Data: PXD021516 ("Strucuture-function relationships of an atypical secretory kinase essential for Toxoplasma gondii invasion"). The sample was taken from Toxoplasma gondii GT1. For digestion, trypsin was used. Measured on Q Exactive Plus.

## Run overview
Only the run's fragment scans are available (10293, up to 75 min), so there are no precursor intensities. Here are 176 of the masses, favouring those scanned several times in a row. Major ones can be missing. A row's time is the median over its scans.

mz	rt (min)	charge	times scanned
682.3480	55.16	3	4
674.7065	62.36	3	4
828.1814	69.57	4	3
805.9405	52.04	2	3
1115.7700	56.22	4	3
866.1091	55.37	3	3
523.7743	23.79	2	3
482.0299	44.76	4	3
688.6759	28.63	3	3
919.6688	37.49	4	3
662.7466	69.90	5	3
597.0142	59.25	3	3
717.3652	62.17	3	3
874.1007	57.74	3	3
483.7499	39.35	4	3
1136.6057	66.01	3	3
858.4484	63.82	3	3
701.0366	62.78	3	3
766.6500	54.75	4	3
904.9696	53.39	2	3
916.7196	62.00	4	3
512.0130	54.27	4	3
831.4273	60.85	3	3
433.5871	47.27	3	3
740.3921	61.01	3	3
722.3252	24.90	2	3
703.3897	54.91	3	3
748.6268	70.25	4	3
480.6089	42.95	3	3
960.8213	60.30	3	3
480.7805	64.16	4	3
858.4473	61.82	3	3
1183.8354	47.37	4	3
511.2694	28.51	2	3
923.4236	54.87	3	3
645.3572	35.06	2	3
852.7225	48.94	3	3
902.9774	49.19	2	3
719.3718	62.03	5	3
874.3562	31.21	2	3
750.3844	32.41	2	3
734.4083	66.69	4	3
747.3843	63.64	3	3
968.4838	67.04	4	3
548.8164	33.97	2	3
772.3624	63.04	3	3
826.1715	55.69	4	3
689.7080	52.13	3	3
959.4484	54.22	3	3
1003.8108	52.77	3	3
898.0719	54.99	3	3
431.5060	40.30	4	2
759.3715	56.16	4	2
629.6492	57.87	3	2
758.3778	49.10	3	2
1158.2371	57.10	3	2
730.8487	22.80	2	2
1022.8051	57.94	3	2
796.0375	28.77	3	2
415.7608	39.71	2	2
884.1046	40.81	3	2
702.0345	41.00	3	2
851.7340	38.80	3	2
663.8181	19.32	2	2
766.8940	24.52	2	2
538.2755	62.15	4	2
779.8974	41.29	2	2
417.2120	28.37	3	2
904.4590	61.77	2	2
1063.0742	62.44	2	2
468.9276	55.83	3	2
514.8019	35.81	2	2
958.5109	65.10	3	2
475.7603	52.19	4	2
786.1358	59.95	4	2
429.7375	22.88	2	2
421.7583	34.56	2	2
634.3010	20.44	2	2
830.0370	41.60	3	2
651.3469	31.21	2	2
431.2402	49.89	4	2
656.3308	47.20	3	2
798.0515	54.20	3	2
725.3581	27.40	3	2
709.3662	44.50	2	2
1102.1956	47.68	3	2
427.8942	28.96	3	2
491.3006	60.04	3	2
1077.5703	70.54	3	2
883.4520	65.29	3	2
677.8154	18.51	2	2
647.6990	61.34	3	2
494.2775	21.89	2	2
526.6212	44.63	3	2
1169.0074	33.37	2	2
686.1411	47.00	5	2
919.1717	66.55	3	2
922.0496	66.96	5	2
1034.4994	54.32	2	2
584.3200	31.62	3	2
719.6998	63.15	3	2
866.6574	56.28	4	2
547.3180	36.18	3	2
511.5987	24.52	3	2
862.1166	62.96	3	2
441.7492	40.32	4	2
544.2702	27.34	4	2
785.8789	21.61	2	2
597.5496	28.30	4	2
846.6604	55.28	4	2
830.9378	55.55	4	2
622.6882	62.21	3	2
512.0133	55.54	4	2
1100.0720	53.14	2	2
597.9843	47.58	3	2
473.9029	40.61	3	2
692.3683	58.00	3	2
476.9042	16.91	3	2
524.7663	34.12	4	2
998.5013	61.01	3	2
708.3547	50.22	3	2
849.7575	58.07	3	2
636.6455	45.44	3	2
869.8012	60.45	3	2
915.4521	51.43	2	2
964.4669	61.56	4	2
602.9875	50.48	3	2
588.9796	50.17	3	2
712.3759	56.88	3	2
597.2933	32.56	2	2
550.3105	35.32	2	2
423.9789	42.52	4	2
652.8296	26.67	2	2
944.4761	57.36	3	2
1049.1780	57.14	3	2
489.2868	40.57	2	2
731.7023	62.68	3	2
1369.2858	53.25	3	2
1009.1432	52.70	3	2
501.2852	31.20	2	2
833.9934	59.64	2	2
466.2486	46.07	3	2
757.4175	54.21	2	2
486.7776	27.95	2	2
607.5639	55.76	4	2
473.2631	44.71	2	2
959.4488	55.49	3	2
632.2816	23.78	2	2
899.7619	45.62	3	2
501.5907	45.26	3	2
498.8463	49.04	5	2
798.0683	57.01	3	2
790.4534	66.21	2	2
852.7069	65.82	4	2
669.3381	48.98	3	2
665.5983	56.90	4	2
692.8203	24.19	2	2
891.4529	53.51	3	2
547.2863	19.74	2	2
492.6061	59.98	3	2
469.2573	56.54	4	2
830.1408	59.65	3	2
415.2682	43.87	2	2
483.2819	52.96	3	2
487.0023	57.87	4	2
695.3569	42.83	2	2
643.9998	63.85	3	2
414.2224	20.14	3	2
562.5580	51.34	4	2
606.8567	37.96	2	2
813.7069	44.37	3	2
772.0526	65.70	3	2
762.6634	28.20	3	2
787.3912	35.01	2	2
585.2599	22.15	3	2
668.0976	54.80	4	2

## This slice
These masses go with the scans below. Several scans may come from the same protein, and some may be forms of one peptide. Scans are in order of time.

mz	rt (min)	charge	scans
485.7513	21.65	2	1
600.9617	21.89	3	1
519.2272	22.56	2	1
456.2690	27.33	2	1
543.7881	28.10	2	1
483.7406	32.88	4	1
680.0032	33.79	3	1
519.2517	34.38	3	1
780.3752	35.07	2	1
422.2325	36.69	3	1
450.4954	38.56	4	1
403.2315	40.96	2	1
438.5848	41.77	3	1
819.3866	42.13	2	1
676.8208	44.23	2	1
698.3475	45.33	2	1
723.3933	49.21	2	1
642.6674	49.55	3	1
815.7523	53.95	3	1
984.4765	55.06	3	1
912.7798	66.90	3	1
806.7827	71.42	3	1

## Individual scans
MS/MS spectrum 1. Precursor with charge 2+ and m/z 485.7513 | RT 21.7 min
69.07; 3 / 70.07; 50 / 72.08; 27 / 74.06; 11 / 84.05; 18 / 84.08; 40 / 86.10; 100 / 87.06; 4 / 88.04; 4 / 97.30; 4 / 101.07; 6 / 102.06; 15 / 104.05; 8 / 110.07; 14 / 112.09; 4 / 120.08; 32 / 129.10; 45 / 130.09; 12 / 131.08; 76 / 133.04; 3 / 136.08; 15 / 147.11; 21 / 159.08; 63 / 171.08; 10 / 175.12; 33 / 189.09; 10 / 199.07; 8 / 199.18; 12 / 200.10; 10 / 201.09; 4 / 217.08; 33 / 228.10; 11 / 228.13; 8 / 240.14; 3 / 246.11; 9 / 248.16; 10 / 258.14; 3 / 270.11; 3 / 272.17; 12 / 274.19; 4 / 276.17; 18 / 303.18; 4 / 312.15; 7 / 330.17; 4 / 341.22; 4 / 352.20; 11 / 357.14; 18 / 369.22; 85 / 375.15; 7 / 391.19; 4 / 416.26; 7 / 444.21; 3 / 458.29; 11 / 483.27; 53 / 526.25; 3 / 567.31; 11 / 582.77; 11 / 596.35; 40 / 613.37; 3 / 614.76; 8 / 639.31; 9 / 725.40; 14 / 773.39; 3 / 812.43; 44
Suggested sequence: SASELNPPR
Estimated confidence: confident, 99%
Could also be: none found
From: Protein kinase domain-containing protein (TGGT1_321650, S7VRX1)
Fragment ions:
Imm-P: 70.07
Imm-E-H2O: 84.05
Imm-L/I: 86.10
Imm-N: 87.06
Imm-E: 102.06
Imm-R-NH3: 112.09
a2: 131.08
b2: 159.08
y1: 175.12
internal-SE-CO: 189.09
internal-SE-H2O: 199.07
internal-SE: 217.08
b3-H2O: 228.10
internal-LN: 228.13
b3: 246.11
y2: 272.17
internal-SEL-H2O: 312.15
internal-SEL: 330.17
y3-NH3: 352.20
b4-H2O: 357.14
y3: 369.22
b4: 375.15
internal-SELN: 444.21
y4: 483.27
y5: 596.35
y6: 725.40
y7: 812.43

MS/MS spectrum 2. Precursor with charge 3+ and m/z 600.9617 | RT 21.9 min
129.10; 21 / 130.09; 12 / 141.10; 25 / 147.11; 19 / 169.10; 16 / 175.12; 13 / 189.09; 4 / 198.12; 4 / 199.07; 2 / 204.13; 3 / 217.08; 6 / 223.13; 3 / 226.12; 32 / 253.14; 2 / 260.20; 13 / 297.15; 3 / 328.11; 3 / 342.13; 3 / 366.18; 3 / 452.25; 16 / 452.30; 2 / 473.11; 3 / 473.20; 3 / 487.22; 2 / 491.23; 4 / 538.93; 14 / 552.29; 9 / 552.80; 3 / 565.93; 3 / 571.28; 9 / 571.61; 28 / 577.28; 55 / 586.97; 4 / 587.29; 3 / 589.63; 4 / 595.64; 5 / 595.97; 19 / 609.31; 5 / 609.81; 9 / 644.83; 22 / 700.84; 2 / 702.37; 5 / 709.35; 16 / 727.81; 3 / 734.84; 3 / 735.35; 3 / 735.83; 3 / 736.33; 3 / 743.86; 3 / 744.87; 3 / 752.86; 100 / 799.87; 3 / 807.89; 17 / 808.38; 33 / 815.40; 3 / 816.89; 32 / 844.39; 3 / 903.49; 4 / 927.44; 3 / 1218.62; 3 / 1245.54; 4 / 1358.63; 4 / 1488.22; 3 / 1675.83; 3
Suggested sequence: APQSEANAETREEQLK
Estimated confidence: confident, 99%
Could also be: none found
From: Protein kinase domain-containing protein (TGGT1_321650, S7VRX1)
Fragment ions:
y1-H2O: 129.10
y1-NH3: 130.09
a2: 141.10
y1: 147.11
b2: 169.10
internal-SE-CO: 189.09
internal-PQ-CO: 198.12
internal-SE-H2O: 199.07
internal-SE: 217.08
internal-PQ: 226.12
y2: 260.20
b3: 297.15
b4-H2O: 366.18
y7++: 452.25
y9++: 552.29
y15+++: 577.28
y10++: 609.31
y11++: 644.83
y12-NH3++: 700.84
y12++: 709.35
y13-H2O++: 743.86
y13++: 752.86
y14-H2O++: 807.89
y14-NH3++: 808.38
y14++: 816.89
y7: 903.49

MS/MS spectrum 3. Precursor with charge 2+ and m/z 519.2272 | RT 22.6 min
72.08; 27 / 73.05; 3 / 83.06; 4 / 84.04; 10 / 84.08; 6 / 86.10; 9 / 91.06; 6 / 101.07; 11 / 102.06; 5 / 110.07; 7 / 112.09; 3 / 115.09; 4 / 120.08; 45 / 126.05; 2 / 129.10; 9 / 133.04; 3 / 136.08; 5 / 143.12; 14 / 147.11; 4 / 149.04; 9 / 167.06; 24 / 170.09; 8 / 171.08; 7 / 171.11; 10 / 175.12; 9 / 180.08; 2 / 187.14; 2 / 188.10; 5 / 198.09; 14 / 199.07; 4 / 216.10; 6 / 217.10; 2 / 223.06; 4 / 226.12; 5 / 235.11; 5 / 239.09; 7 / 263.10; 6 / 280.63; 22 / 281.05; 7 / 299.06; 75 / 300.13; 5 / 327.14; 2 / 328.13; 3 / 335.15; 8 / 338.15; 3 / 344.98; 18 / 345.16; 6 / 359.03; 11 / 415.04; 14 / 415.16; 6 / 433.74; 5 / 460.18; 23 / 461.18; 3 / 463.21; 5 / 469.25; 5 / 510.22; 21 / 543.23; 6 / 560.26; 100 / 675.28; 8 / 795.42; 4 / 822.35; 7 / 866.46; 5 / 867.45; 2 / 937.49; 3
Suggested sequence: QSFDPQC[+57.0215]R
Estimated confidence: confident, 99%
Could also be: none found
From: Protein kinase domain-containing protein (TGGT1_321650, S7VRX1)
Fragment ions:
Imm-Q-NH3: 84.04
a1: 101.07
Imm-R-NH3: 112.09
Imm-F: 120.08
Imm-C(cam): 133.04
y1: 175.12
a2: 188.10
b2-H2O: 198.09
b2-NH3: 199.07
b2: 216.10
internal-SF-H2O: 217.10
internal-PQ: 226.12
internal-SF: 235.11
internal-FD: 263.10
y4++: 280.63
y2: 335.15
y5++: 338.15
b3-H2O: 345.16
b4-H2O: 460.18
y3: 463.21
precursor-H2O++: 510.22
y4-NH3: 543.23
y4: 560.26
y5: 675.28
y6: 822.35

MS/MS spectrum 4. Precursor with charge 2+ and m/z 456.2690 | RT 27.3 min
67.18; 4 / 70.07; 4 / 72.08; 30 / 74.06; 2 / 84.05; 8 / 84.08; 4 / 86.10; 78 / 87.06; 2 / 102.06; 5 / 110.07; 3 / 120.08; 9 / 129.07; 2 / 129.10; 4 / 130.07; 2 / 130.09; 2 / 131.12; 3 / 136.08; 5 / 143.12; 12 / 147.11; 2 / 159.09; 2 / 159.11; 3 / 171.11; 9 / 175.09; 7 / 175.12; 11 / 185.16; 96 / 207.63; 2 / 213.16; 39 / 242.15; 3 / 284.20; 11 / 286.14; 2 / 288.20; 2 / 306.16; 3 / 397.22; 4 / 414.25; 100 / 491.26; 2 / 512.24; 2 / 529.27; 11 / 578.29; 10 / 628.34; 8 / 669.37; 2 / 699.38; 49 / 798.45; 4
Suggested sequence: LVAVDPAAR
Estimated confidence: confident, 99%
Could also be: none found
From: Protein kinase domain-containing protein (TGGT1_321650, S7VRX1)
Fragment ions:
Imm-P: 70.07
Imm-V: 72.08
Imm-L/I: 86.10
internal-VA-CO: 143.12
internal-VA: 171.11
y1: 175.12
a2: 185.16
y4++: 207.63
b2: 213.16
b3: 284.20
internal-AVD: 286.14
y6-NH3++: 306.16
y4-NH3: 397.22
y4: 414.25
y5: 529.27
y6: 628.34
y7: 699.38
y8: 798.45

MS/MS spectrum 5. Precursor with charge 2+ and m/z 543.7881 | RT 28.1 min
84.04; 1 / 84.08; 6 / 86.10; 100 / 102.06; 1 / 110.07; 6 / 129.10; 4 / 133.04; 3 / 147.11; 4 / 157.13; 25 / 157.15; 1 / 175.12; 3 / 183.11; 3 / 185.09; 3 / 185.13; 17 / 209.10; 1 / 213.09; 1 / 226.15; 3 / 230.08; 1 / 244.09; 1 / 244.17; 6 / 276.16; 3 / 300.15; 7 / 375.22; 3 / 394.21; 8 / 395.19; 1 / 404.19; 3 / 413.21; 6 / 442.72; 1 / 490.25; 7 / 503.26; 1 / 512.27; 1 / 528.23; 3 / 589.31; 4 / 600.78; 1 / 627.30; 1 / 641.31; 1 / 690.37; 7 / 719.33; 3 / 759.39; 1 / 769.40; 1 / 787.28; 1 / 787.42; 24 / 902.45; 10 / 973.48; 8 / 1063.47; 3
Suggested sequence: IADPTVDVEK
Estimated confidence: confident, 99%
Could also be: none found
From: Protein kinase domain-containing protein (TGGT1_321650, S7VRX1)
Fragment ions:
Imm-E-H2O: 84.04
Imm-K-NH3: 84.08
Imm-L/I: 86.10
Imm-E: 102.06
y1-H2O: 129.10
y1: 147.11
a2: 157.13
internal-DP-CO: 185.09
b2: 185.13
internal-DP: 213.09
y2: 276.16
b3: 300.15
y3: 375.22
y7++: 394.21
internal-DPTV: 413.21
y8-H2O++: 442.72
y4: 490.25
y5: 589.31
internal-PTVDVE: 641.31
y6: 690.37
y7: 787.42
y8: 902.45
y9: 973.48

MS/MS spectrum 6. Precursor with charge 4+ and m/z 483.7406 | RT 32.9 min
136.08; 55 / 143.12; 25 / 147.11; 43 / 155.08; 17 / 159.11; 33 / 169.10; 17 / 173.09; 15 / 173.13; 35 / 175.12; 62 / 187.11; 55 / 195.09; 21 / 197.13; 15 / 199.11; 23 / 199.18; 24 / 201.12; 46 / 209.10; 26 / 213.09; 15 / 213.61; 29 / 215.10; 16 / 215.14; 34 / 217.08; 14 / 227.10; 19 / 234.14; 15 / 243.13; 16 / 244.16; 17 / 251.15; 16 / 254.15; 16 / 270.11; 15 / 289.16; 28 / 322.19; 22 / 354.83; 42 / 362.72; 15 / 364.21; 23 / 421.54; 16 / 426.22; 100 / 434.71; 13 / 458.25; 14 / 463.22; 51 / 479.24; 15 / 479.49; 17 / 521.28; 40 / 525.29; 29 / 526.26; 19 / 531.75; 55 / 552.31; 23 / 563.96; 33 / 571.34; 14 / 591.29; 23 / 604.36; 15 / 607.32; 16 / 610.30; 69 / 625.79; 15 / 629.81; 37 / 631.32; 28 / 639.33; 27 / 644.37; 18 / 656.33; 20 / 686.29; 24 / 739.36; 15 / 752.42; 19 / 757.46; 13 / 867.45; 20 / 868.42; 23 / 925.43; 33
Suggested sequence: EAKDELALHGPDMVHNR
Estimated confidence: confident, 99%
Could also be: none found
From: Protein kinase domain-containing protein (TGGT1_321650, S7VRX1)
Fragment ions:
a2: 173.09
y1: 175.12
y3++: 213.61
internal-GPD: 270.11
y2: 289.16
internal-ALH: 322.19
y9+++: 354.83
y3: 426.22
y7++: 434.71
y8++: 463.22
precursor-H2O++++: 479.24
precursor-NH3++++: 479.49
y4: 525.29
y9++: 531.75
b12-H2O++: 629.81
y5: 656.33
b7-H2O: 739.36
y7: 868.42
y8: 925.43

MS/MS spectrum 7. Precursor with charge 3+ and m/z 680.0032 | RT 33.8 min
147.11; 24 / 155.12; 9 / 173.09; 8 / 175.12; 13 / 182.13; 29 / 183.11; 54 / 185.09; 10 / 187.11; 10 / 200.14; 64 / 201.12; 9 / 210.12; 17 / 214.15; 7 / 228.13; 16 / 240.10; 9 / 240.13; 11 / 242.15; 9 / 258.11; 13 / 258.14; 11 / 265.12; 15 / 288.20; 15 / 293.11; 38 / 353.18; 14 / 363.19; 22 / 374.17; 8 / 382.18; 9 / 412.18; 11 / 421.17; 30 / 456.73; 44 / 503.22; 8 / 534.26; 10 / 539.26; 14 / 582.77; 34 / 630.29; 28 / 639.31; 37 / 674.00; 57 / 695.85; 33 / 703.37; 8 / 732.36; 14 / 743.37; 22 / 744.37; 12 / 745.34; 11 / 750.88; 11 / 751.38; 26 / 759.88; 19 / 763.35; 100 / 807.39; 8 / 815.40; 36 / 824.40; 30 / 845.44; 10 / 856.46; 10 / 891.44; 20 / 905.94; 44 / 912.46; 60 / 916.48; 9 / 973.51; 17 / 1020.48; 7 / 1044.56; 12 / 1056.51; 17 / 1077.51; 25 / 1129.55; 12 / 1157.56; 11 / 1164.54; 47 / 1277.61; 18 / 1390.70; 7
Suggested sequence: QVYEQLLSGEKPSSESEK
Estimated confidence: confident, 99%
Could also be: none found
From: Protein kinase domain-containing protein (TGGT1_321650, S7VRX1)
Fragment ions:
y1: 147.11
y3-H2O++: 173.09
internal-LS-H2O: 183.11
internal-PS: 185.09
a2: 200.14
internal-LS: 201.12
b2-H2O: 210.12
internal-QL-CO: 214.15
b2: 228.13
internal-EQ-H2O: 240.10
internal-QL: 242.15
internal-EQ: 258.11
y2-H2O: 258.14
internal-YE-CO: 265.12
internal-YE: 293.11
y3: 363.19
b3-NH3: 374.17
y7++: 382.18
internal-YEQ: 421.17
b4-NH3: 503.22
internal-YEQL: 534.26
y10++: 539.26
y11++: 582.77
b5-H2O: 630.29
y12++: 639.31
precursor-H2O+++: 674.00
y13++: 695.85
b6-H2O: 743.37
y14-H2O++: 750.88
y14-NH3++: 751.38
y14++: 759.88
y7: 763.35
y15-H2O++: 815.40
y15++: 824.40
b7-H2O: 856.46
y8: 891.44
y16++: 905.94
y9: 1020.48
y10: 1077.51
b10-H2O: 1129.55
y11: 1164.54
y12: 1277.61
y13: 1390.70

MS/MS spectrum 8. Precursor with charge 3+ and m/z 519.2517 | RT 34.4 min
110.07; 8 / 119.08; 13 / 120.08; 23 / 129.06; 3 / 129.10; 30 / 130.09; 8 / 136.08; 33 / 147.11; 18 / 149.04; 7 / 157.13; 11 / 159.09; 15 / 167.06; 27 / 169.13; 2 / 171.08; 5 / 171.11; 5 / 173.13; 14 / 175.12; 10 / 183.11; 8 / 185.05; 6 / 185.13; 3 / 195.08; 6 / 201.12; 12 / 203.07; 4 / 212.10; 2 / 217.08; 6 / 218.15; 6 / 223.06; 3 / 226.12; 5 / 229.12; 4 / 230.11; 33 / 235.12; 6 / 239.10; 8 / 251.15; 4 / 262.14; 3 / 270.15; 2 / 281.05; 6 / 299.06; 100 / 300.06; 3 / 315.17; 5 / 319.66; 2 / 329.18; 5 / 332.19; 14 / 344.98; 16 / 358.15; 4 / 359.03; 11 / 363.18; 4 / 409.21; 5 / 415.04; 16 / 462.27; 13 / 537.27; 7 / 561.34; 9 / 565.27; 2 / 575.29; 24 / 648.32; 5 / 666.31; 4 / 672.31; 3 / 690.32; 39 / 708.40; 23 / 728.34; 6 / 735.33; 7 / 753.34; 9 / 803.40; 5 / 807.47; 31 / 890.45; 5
Suggested sequence: TDKTGYSLDGWNAK
Estimated confidence: confident, 99%
Could also be: none found
From: Protein kinase domain-containing protein (TGGT1_321650, S7VRX1)
Fragment ions:
y1-H2O: 129.10
y1-NH3: 130.09
Imm-Y: 136.08
y1: 147.11
Imm-W: 159.09
y2-NH3: 201.12
b2: 217.08
y2: 218.15
y3-NH3: 315.17
y3: 332.19
internal-GWN: 358.15
y5: 575.29
b6: 666.31
y6-H2O: 672.31
y6: 690.32
b7-H2O: 735.33
b7: 753.34
y7: 803.40

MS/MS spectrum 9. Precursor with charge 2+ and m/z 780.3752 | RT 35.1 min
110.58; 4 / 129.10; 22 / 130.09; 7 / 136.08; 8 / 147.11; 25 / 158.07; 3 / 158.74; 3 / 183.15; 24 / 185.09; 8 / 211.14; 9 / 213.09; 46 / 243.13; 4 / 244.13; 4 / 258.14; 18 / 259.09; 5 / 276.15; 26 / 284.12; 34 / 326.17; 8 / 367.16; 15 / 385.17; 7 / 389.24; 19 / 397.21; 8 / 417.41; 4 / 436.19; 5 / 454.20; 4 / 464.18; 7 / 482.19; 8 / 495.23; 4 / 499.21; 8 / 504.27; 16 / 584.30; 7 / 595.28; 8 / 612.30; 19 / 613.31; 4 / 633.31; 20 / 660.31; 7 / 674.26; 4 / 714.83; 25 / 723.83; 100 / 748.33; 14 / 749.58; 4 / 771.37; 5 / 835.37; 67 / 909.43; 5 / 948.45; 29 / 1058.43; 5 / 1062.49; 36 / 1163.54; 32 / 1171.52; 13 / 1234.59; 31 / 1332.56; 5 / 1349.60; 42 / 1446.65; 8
Suggested sequence: IPDATNLSDEDIEK
Estimated confidence: confident, 99%
Could also be: none found
From: Protein kinase domain-containing protein (TGGT1_321650, S7VRX1)
Fragment ions:
y1-H2O: 129.10
y1-NH3: 130.09
y1: 147.11
a2: 183.15
internal-PD-CO: 185.09
b2: 211.14
internal-PD: 213.09
internal-IE: 243.13
y2-H2O: 258.14
y2: 276.15
internal-PDA: 284.12
b3: 326.17
internal-PDAT: 385.17
y3: 389.24
b4: 397.21
internal-PDATN: 499.21
y4: 504.27
a6: 584.30
b6-NH3: 595.28
b6: 612.30
y5: 633.31
y13-H2O++: 714.83
y13++: 723.83
y6: 748.33
precursor-H2O++: 771.37
y7: 835.37
b9-H2O: 909.43
y8: 948.45
y9: 1062.49
y10: 1163.54
b11: 1171.52
y11: 1234.59
y12-NH3: 1332.56
y12: 1349.60
y13: 1446.65

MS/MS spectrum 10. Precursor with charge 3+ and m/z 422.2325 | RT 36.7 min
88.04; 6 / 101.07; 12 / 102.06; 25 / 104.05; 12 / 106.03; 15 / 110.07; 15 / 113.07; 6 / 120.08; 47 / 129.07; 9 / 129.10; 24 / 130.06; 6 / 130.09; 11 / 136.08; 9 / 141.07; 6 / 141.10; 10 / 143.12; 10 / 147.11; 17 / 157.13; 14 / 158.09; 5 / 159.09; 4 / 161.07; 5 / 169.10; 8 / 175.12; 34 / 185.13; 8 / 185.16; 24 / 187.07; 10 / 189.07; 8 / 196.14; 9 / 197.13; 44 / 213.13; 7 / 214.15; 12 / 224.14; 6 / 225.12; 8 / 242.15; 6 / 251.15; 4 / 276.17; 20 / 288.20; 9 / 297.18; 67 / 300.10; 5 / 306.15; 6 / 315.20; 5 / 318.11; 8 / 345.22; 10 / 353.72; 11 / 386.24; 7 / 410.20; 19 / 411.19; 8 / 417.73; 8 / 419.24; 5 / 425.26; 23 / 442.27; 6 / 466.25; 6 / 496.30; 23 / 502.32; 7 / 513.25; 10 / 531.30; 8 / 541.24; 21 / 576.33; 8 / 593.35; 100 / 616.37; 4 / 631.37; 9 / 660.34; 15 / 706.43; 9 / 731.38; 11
Suggested sequence: QLEGMLPAHLR
Estimated confidence: confident, 99%
Could also be: none found
From: Protein kinase domain-containing protein (TGGT1_321650, S7VRX1)
Fragment ions:
a1: 101.07
Imm-E: 102.06
Imm-M: 104.05
Imm-H: 110.07
internal-PA-CO: 141.10
y1-NH3: 158.09
internal-GM-CO: 161.07
internal-PA: 169.10
y1: 175.12
internal-EG: 187.07
internal-GM: 189.07
y3++: 213.13
a2: 214.15
b2-H2O: 224.14
b2-NH3: 225.12
b2: 242.15
internal-HL: 251.15
y2: 288.20
y5++: 297.18
internal-EGM-H2O: 300.10
internal-PAH: 306.15
internal-EGM: 318.11
y6++: 353.72
b4-H2O: 410.20
b4-NH3: 411.19
y7++: 419.24
y3: 425.26
y4: 496.30
b5-H2O: 541.24
y5-NH3: 576.33
y5: 593.35
y6: 706.43

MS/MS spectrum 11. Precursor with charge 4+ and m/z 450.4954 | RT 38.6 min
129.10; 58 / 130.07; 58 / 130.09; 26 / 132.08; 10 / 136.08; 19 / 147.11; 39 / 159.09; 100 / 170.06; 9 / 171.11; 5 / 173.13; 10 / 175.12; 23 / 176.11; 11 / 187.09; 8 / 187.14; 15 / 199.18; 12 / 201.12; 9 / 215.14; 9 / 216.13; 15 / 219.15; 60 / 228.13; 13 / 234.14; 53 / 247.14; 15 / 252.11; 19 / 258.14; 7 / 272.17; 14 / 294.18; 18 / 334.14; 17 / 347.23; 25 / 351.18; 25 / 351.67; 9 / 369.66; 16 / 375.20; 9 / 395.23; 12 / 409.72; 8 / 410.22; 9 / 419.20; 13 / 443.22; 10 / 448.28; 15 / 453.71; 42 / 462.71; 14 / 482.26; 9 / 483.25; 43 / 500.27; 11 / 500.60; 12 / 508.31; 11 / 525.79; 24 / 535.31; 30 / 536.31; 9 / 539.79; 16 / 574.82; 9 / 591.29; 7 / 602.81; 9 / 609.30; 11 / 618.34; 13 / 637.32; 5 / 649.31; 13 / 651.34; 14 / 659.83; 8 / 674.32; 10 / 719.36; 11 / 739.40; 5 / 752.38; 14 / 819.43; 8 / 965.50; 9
Suggested sequence: FVQAHRPEIWSTLSK
Estimated confidence: confident, 99%
Could also be: none found
From: Protein kinase domain-containing protein (TGGT1_321650, S7VRX1)
Fragment ions:
y1-H2O: 129.10
y1-NH3: 130.09
y1: 147.11
Imm-W: 159.09
internal-LS-CO: 173.13
internal-TL-CO: 187.14
internal-LS: 201.12
internal-TL: 215.14
y2-H2O: 216.13
a2: 219.15
internal-VQ: 228.13
y2: 234.14
b2: 247.14
y3: 347.23
b3: 375.20
b7-H2O++: 409.72
b7-NH3++: 410.22
y4: 448.28
y8++: 482.26
b8++: 483.25
y5: 535.31
b9++: 539.79
b6: 739.40
b7-NH3: 819.43
b8: 965.50

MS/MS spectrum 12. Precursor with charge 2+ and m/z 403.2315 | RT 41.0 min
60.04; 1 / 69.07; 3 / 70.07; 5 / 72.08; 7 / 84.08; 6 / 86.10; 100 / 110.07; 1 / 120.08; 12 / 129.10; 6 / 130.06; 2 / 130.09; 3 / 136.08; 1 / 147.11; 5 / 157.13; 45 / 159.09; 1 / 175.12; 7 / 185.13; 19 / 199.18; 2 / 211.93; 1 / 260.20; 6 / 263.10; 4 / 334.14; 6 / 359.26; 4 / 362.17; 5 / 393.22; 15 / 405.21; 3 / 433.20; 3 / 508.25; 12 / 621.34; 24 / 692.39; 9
Suggested sequence: ALLDFAR
Estimated confidence: confident, 98%
Could also be: none found
From: Protein kinase domain-containing protein (TGGT1_321650, S7VRX1)
Fragment ions:
Imm-L/I: 86.10
Imm-F: 120.08
a2: 157.13
y1: 175.12
b2: 185.13
internal-DF: 263.10
internal-DFA: 334.14
y3: 393.22
y4: 508.25
y5: 621.34

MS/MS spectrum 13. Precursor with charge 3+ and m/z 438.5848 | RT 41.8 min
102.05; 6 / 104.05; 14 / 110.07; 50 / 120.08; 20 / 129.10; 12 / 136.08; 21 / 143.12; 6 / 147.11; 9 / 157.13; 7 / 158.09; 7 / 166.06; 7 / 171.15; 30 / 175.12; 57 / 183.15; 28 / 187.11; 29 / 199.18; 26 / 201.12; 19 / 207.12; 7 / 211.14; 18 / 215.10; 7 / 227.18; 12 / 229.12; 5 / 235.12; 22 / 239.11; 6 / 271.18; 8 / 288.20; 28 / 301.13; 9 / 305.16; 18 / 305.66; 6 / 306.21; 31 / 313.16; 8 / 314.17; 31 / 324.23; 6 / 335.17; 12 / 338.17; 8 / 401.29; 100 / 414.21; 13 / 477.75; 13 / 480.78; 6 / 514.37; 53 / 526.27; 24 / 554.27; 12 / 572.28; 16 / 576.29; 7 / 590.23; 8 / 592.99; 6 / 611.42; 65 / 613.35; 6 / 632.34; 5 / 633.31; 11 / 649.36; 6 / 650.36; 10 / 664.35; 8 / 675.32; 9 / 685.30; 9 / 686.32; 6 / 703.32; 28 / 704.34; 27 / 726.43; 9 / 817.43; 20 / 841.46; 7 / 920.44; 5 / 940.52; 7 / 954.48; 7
Suggested sequence: LYHTGMPLLIR
Estimated confidence: confident, 99%
Could also be: none found
From: Protein kinase domain-containing protein (TGGT1_321650, S7VRX1)
Fragment ions:
Imm-M: 104.05
Imm-H: 110.07
Imm-Y: 136.08
y1-NH3: 158.09
y1: 175.12
internal-PL-CO: 183.15
internal-LL-CO: 199.18
internal-PL: 211.14
internal-LL: 227.18
internal-HT: 239.11
y2-NH3: 271.18
y2: 288.20
internal-YH: 301.13
y5++: 306.21
internal-PLL: 324.23
y3: 401.29
b3: 414.21
y4: 514.37
b5-H2O: 554.27
b5: 572.28
y5: 611.42
b6-H2O: 685.30
b6: 703.32

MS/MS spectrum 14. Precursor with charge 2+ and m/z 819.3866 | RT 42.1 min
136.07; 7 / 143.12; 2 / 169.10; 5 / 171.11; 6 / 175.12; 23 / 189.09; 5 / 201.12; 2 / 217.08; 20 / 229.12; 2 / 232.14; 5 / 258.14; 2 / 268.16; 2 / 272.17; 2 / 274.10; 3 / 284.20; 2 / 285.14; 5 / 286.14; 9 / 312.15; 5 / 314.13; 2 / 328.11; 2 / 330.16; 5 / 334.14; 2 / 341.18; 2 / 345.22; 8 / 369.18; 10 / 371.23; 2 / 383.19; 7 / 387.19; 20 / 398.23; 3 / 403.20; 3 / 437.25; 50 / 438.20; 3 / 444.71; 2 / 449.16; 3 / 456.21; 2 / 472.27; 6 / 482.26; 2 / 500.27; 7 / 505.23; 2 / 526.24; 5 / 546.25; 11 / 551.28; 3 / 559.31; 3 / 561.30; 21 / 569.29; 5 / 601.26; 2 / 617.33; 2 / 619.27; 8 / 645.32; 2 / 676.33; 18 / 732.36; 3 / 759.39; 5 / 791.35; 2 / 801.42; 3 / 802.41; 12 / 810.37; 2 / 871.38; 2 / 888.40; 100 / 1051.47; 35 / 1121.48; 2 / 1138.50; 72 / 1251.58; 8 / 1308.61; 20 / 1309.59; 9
Suggested sequence: TDLGLSYPDDSELGR
Estimated confidence: confident, 99%
Could also be: none found
From: Protein kinase domain-containing protein (TGGT1_321650, S7VRX1)
Fragment ions:
Imm-Y: 136.07
internal-LG-CO: 143.12
internal-LG: 171.11
y1: 175.12
a2: 189.09
internal-LS: 201.12
b2: 217.08
internal-DL: 229.12
y2: 232.14
internal-GLS: 258.14
internal-LGL: 284.20
internal-DLG: 286.14
b3-H2O: 312.15
internal-PDD: 328.11
b3: 330.16
y3: 345.22
b4-H2O: 369.18
internal-LGLS: 371.23
b4: 387.19
y8++: 444.71
a5: 472.27
b5-H2O: 482.26
b5: 500.27
y9++: 526.24
y5: 561.30
b6-H2O: 569.29
y6: 676.33
b7-H2O: 732.36
y7: 791.35
precursor-H2O++: 810.37
y8-NH3: 871.38
y8: 888.40
y9: 1051.47
y10-NH3: 1121.48
y10: 1138.50
y11: 1251.58
y12: 1308.61

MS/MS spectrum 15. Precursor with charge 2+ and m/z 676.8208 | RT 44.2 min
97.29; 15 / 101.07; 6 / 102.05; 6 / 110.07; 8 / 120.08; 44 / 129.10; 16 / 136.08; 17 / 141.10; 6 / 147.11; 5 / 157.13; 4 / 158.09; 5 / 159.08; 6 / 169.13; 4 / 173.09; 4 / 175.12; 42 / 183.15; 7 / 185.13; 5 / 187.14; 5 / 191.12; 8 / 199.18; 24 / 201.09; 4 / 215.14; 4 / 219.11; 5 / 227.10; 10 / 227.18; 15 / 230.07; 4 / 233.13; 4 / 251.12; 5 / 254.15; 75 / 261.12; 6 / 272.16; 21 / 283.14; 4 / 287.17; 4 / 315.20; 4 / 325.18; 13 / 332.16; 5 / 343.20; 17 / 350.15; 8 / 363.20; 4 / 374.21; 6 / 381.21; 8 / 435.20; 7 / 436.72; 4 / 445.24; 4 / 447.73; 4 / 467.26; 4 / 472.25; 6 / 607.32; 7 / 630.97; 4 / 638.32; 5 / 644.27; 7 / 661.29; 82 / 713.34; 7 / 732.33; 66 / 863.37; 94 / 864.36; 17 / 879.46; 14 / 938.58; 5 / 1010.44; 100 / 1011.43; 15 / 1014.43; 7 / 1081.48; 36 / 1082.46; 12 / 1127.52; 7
Suggested sequence: GTLAFMAPEMER
Estimated confidence: confident, 99%
Could also be: none found
From: Protein kinase domain-containing protein (TGGT1_321650, S7VRX1)
Fragment ions:
Imm-E: 102.05
Imm-F: 120.08
internal-LA-CO: 157.13
y1-NH3: 158.09
b2: 159.08
y1: 175.12
internal-LA: 185.13
internal-TL-CO: 187.14
internal-AF-CO: 191.12
internal-TL: 215.14
internal-AF: 219.11
internal-PE: 227.10
b3-H2O: 254.15
b3: 272.16
a4: 315.20
b4-H2O: 325.18
b4: 343.20
internal-AFM: 350.15
y3: 435.20
b5-H2O: 472.25
y5-NH3: 644.27
y5: 661.29
y6: 732.33
y7: 863.37
y8: 1010.44
y9: 1081.48

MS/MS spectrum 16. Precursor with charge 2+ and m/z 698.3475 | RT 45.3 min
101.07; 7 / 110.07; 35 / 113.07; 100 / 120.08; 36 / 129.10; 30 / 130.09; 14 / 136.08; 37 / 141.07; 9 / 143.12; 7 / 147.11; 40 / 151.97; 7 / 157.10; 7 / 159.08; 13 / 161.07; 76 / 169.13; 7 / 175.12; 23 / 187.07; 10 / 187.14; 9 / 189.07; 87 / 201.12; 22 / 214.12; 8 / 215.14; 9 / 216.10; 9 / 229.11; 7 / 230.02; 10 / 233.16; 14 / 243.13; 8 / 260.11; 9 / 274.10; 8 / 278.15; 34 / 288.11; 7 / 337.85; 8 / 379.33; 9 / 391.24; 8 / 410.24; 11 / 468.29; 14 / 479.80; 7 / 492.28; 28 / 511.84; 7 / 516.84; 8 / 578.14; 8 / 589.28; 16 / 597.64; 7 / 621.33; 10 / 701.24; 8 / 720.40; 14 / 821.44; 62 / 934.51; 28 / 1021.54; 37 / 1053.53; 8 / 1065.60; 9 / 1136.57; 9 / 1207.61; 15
Suggested sequence: GMADSLTVETIMK
Estimated confidence: confident, 99%
Could also be: none found
From: Protein kinase domain-containing protein (TGGT1_321650, S7VRX1)
Fragment ions:
y1-H2O: 129.10
y1-NH3: 130.09
y1: 147.11
internal-AD-CO: 159.08
a2: 161.07
internal-AD: 187.07
internal-LT-CO: 187.14
b2: 189.07
internal-SL: 201.12
internal-LT: 215.14
b3: 260.11
internal-ADS: 274.10
y2: 278.15
y3: 391.24
y4: 492.28
y5: 621.33
y6: 720.40
y7: 821.44
y8: 934.51
y9: 1021.54
y10: 1136.57
y11: 1207.61

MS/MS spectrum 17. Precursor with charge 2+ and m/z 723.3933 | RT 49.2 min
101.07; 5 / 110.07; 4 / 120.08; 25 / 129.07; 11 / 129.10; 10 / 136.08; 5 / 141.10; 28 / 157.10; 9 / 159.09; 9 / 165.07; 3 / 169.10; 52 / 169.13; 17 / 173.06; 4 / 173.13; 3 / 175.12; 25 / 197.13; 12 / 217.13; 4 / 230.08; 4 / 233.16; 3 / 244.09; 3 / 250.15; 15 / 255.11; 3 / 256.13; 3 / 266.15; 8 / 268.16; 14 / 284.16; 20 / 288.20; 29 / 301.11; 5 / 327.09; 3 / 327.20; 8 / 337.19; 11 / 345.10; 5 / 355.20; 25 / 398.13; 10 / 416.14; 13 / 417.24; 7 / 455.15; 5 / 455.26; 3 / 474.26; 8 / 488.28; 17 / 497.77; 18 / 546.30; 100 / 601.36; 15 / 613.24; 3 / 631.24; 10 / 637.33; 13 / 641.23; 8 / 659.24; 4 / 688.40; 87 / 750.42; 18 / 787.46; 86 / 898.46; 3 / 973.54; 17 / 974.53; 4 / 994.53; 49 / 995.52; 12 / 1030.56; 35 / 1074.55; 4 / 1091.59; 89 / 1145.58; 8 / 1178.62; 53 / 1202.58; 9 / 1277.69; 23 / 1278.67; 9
Suggested sequence: APVSPPFLYGLER
Estimated confidence: confident, 99%
Could also be: none found
From: Protein kinase domain-containing protein (TGGT1_321650, S7VRX1)
Fragment ions:
Imm-F: 120.08
Imm-Y: 136.08
a2: 141.10
b2: 169.10
internal-PV-CO: 169.13
y1: 175.12
internal-PV: 197.13
b3-H2O: 250.15
internal-PVS-H2O: 266.15
b3: 268.16
internal-PVS: 284.16
a4: 327.20
b4-H2O: 337.19
b4: 355.20
y3: 417.24
internal-PPFL: 455.26
y4: 474.26
y8++: 497.77
y9++: 546.30
y5: 637.33
y6: 750.42
y8: 994.53
y9: 1091.59
y10: 1178.62
y11: 1277.69

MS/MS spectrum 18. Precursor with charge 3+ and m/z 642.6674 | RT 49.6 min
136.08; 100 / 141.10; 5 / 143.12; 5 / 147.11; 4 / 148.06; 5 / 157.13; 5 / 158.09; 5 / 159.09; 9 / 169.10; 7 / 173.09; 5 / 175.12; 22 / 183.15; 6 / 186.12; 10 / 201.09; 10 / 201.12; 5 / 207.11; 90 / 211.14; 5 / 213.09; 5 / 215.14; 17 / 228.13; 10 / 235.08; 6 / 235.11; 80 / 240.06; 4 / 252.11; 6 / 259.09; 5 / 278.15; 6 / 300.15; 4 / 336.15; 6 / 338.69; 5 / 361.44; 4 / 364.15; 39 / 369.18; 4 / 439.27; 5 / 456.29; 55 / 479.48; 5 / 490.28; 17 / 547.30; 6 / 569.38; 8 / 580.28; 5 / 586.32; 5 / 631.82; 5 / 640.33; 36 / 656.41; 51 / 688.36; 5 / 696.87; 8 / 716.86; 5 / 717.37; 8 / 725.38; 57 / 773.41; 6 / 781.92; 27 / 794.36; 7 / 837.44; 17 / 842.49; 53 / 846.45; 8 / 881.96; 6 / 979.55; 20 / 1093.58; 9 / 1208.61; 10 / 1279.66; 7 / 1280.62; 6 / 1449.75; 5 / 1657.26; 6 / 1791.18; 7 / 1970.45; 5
Suggested sequence: YAEIGLADNHWSLPLAR
Estimated confidence: confident, 99%
Could also be: none found
From: Protein kinase domain-containing protein (TGGT1_321650, S7VRX1)
Fragment ions:
Imm-Y: 136.08
y1-NH3: 158.09
Imm-W: 159.09
internal-AE-CO: 173.09
y1: 175.12
internal-LP-CO: 183.15
internal-AE: 201.09
a2: 207.11
internal-LP: 211.14
b2: 235.11
internal-NH: 252.11
internal-EIG: 300.15
a3: 336.15
b3: 364.15
y4-NH3: 439.27
y4: 456.29
y8++: 490.28
y9++: 547.30
y5: 569.38
y11-NH3++: 631.82
y11++: 640.33
y6: 656.41
y12-NH3++: 688.36
y12++: 696.87
y13-NH3++: 716.86
y13-NH3++ 13C: 717.37
y13++: 725.38
y14-NH3++: 773.41
y14++: 781.92
y15-H2O++: 837.44
y7: 842.49
y15++: 846.45
y16++: 881.96
y8: 979.55
y9: 1093.58
y10: 1208.61
y11: 1279.66
y13: 1449.75

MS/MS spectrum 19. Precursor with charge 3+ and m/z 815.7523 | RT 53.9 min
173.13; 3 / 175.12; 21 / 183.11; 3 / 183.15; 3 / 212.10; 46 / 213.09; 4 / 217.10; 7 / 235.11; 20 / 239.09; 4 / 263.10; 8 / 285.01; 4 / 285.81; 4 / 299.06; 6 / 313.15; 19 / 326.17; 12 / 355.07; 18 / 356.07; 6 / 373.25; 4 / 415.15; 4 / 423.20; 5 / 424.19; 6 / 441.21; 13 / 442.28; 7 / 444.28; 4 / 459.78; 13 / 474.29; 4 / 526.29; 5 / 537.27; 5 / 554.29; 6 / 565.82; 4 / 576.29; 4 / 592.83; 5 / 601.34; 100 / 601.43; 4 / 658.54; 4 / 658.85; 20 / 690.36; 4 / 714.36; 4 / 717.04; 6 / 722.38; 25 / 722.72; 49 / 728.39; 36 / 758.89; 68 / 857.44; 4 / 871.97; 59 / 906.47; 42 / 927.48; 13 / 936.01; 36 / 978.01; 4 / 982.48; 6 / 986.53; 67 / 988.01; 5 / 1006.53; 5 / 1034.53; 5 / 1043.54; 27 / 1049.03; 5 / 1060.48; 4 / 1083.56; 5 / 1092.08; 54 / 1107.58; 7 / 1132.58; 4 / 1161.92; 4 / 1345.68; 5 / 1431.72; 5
Suggested sequence: FDPNTQLIAEDAPDRLFEVVR
Estimated confidence: confident, 99%
Could also be: none found
From: Protein kinase domain-containing protein (TGGT1_321650, S7VRX1)
Fragment ions:
y1: 175.12
internal-PN: 212.10
internal-DP: 213.09
a2: 235.11
b2: 263.10
internal-PNT: 313.15
y3: 373.25
internal-PNTQ: 441.21
y7++: 459.78
internal-PNTQL: 554.29
y9++: 565.82
y10++: 601.34
y11++: 658.85
y12-H2O++: 714.36
y19+++: 728.39
y13++: 758.89
y15++: 871.97
y16-NH3++: 927.48
y16++: 936.01
y17-NH3++: 978.01
y17++: 986.53
y18-H2O++: 1034.53
y18++: 1043.54
y19-NH3++: 1083.56
y19++: 1092.08

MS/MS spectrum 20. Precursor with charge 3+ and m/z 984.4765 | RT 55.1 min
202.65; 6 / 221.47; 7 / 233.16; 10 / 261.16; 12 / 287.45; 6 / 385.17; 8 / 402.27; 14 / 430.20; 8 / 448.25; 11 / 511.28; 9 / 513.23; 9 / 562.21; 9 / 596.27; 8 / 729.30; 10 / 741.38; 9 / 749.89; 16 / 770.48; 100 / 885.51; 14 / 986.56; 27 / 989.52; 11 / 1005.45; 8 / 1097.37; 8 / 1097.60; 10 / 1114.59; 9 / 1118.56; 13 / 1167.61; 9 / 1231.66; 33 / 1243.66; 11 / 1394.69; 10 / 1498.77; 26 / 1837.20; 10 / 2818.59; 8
Suggested sequence: GMMNLFDTISQGGTPSAEQTDPGTIAAIK
Estimated confidence: fairly confident, 90%
Could also be: none found
From: Protein kinase domain-containing protein (TGGT1_321650, S7VRX1)
Fragment ions:
internal-LF-CO: 233.16
internal-LF: 261.16
internal-PSAE: 385.17
y4: 402.27
internal-AEQT: 430.20
internal-PGTIAA: 511.28
internal-PSAEQ: 513.23
y15-NH3++: 741.38
y15++: 749.89
y8: 770.48
y9: 885.51
y10: 986.56
b9-H2O: 1005.45
y11-NH3: 1097.60
y11: 1114.59
y12: 1243.66
y15: 1498.77

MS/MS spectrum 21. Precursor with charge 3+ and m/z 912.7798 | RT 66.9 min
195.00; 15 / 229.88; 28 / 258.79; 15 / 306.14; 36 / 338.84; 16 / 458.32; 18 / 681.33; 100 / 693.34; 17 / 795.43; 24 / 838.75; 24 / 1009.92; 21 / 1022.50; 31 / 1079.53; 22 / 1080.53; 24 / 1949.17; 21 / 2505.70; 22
Suggested sequence: AYALPLC[+57.0215]ELPWDDLGPMLGSGTFGR
Estimated confidence: tentative, 60%
Could also be: anything else - tentative, 40%
From: Protein kinase domain-containing protein (TGGT1_321650, S7VRX1), if the peptide is right
Fragment ions:
b3: 306.14
y7: 681.33
y10: 1022.50
y11: 1079.53
y11 13C: 1080.53

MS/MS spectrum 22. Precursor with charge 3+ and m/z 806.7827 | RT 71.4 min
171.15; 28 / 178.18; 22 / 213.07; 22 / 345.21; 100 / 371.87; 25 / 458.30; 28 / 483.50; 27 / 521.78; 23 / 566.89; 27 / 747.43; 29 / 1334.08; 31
Suggested sequence: GLNASLPASLVDVYATVFAALPTK
Estimated confidence: tentative, 60%
Could also be: anything else - tentative, 40%
From: Protein kinase domain-containing protein (TGGT1_321650, S7VRX1), if the peptide is right
Fragment ions:
y3: 345.21
y4: 458.30
y7: 747.43

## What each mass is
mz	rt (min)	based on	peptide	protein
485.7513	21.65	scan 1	SASELNPPR	Protein kinase domain-containing protein (S7VRX1)
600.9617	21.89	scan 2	APQSEANAETREEQLK	Protein kinase domain-containing protein (S7VRX1)
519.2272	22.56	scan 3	QSFDPQC[+57.0215]R	Protein kinase domain-containing protein (S7VRX1)
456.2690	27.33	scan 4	LVAVDPAAR	Protein kinase domain-containing protein (S7VRX1)
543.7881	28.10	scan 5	IADPTVDVEK	Protein kinase domain-containing protein (S7VRX1)
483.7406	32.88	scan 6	EAKDELALHGPDMVHNR	Protein kinase domain-containing protein (S7VRX1)
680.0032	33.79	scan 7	QVYEQLLSGEKPSSESEK	Protein kinase domain-containing protein (S7VRX1)
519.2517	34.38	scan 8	TDKTGYSLDGWNAK	Protein kinase domain-containing protein (S7VRX1)
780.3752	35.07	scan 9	IPDATNLSDEDIEK	Protein kinase domain-containing protein (S7VRX1)
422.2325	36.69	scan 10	QLEGMLPAHLR	Protein kinase domain-containing protein (S7VRX1)
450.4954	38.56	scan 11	FVQAHRPEIWSTLSK	Protein kinase domain-containing protein (S7VRX1)
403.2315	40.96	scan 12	ALLDFAR	Protein kinase domain-containing protein (S7VRX1)
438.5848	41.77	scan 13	LYHTGMPLLIR	Protein kinase domain-containing protein (S7VRX1)
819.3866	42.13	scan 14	TDLGLSYPDDSELGR	Protein kinase domain-containing protein (S7VRX1)
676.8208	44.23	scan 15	GTLAFMAPEMER	Protein kinase domain-containing protein (S7VRX1)
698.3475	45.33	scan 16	GMADSLTVETIMK	Protein kinase domain-containing protein (S7VRX1)
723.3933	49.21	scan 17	APVSPPFLYGLER	Protein kinase domain-containing protein (S7VRX1)
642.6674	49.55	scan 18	YAEIGLADNHWSLPLAR	Protein kinase domain-containing protein (S7VRX1)
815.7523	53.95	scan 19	FDPNTQLIAEDAPDRLFEVVR	Protein kinase domain-containing protein (S7VRX1)
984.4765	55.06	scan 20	GMMNLFDTISQGGTPSAEQTDPGTIAAIK	Protein kinase domain-containing protein (S7VRX1)
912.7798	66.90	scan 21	AYALPLC[+57.0215]ELPWDDLGPMLGSGTFGR (uncertain)	Protein kinase domain-containing protein (S7VRX1), if the peptide is right
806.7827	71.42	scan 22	GLNASLPASLVDVYATVFAALPTK (uncertain)	Protein kinase domain-containing protein (S7VRX1), if the peptide is right

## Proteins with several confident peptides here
- Scans 1, 2, 3, 4, 5, 6, 7, 8, 9, 10, 11, 12, 13, 14, 15, 16, 17, 18, 19 and 20: 20 peptides of Protein kinase domain-containing protein (TGGT1_321650, S7VRX1). These scans cover residues 288-296, 372-400, 419-428, 431-443, 474-488, 498-514, 541-554, 637-648, 737-747, 783-798, 834-840, 949-984, 1020-1037, 1134-1146, 1185-1209, 1233-1249, 1295-1302 and 1342-1350 of its 1375 residues. Scans 21 and 22 may belong here too.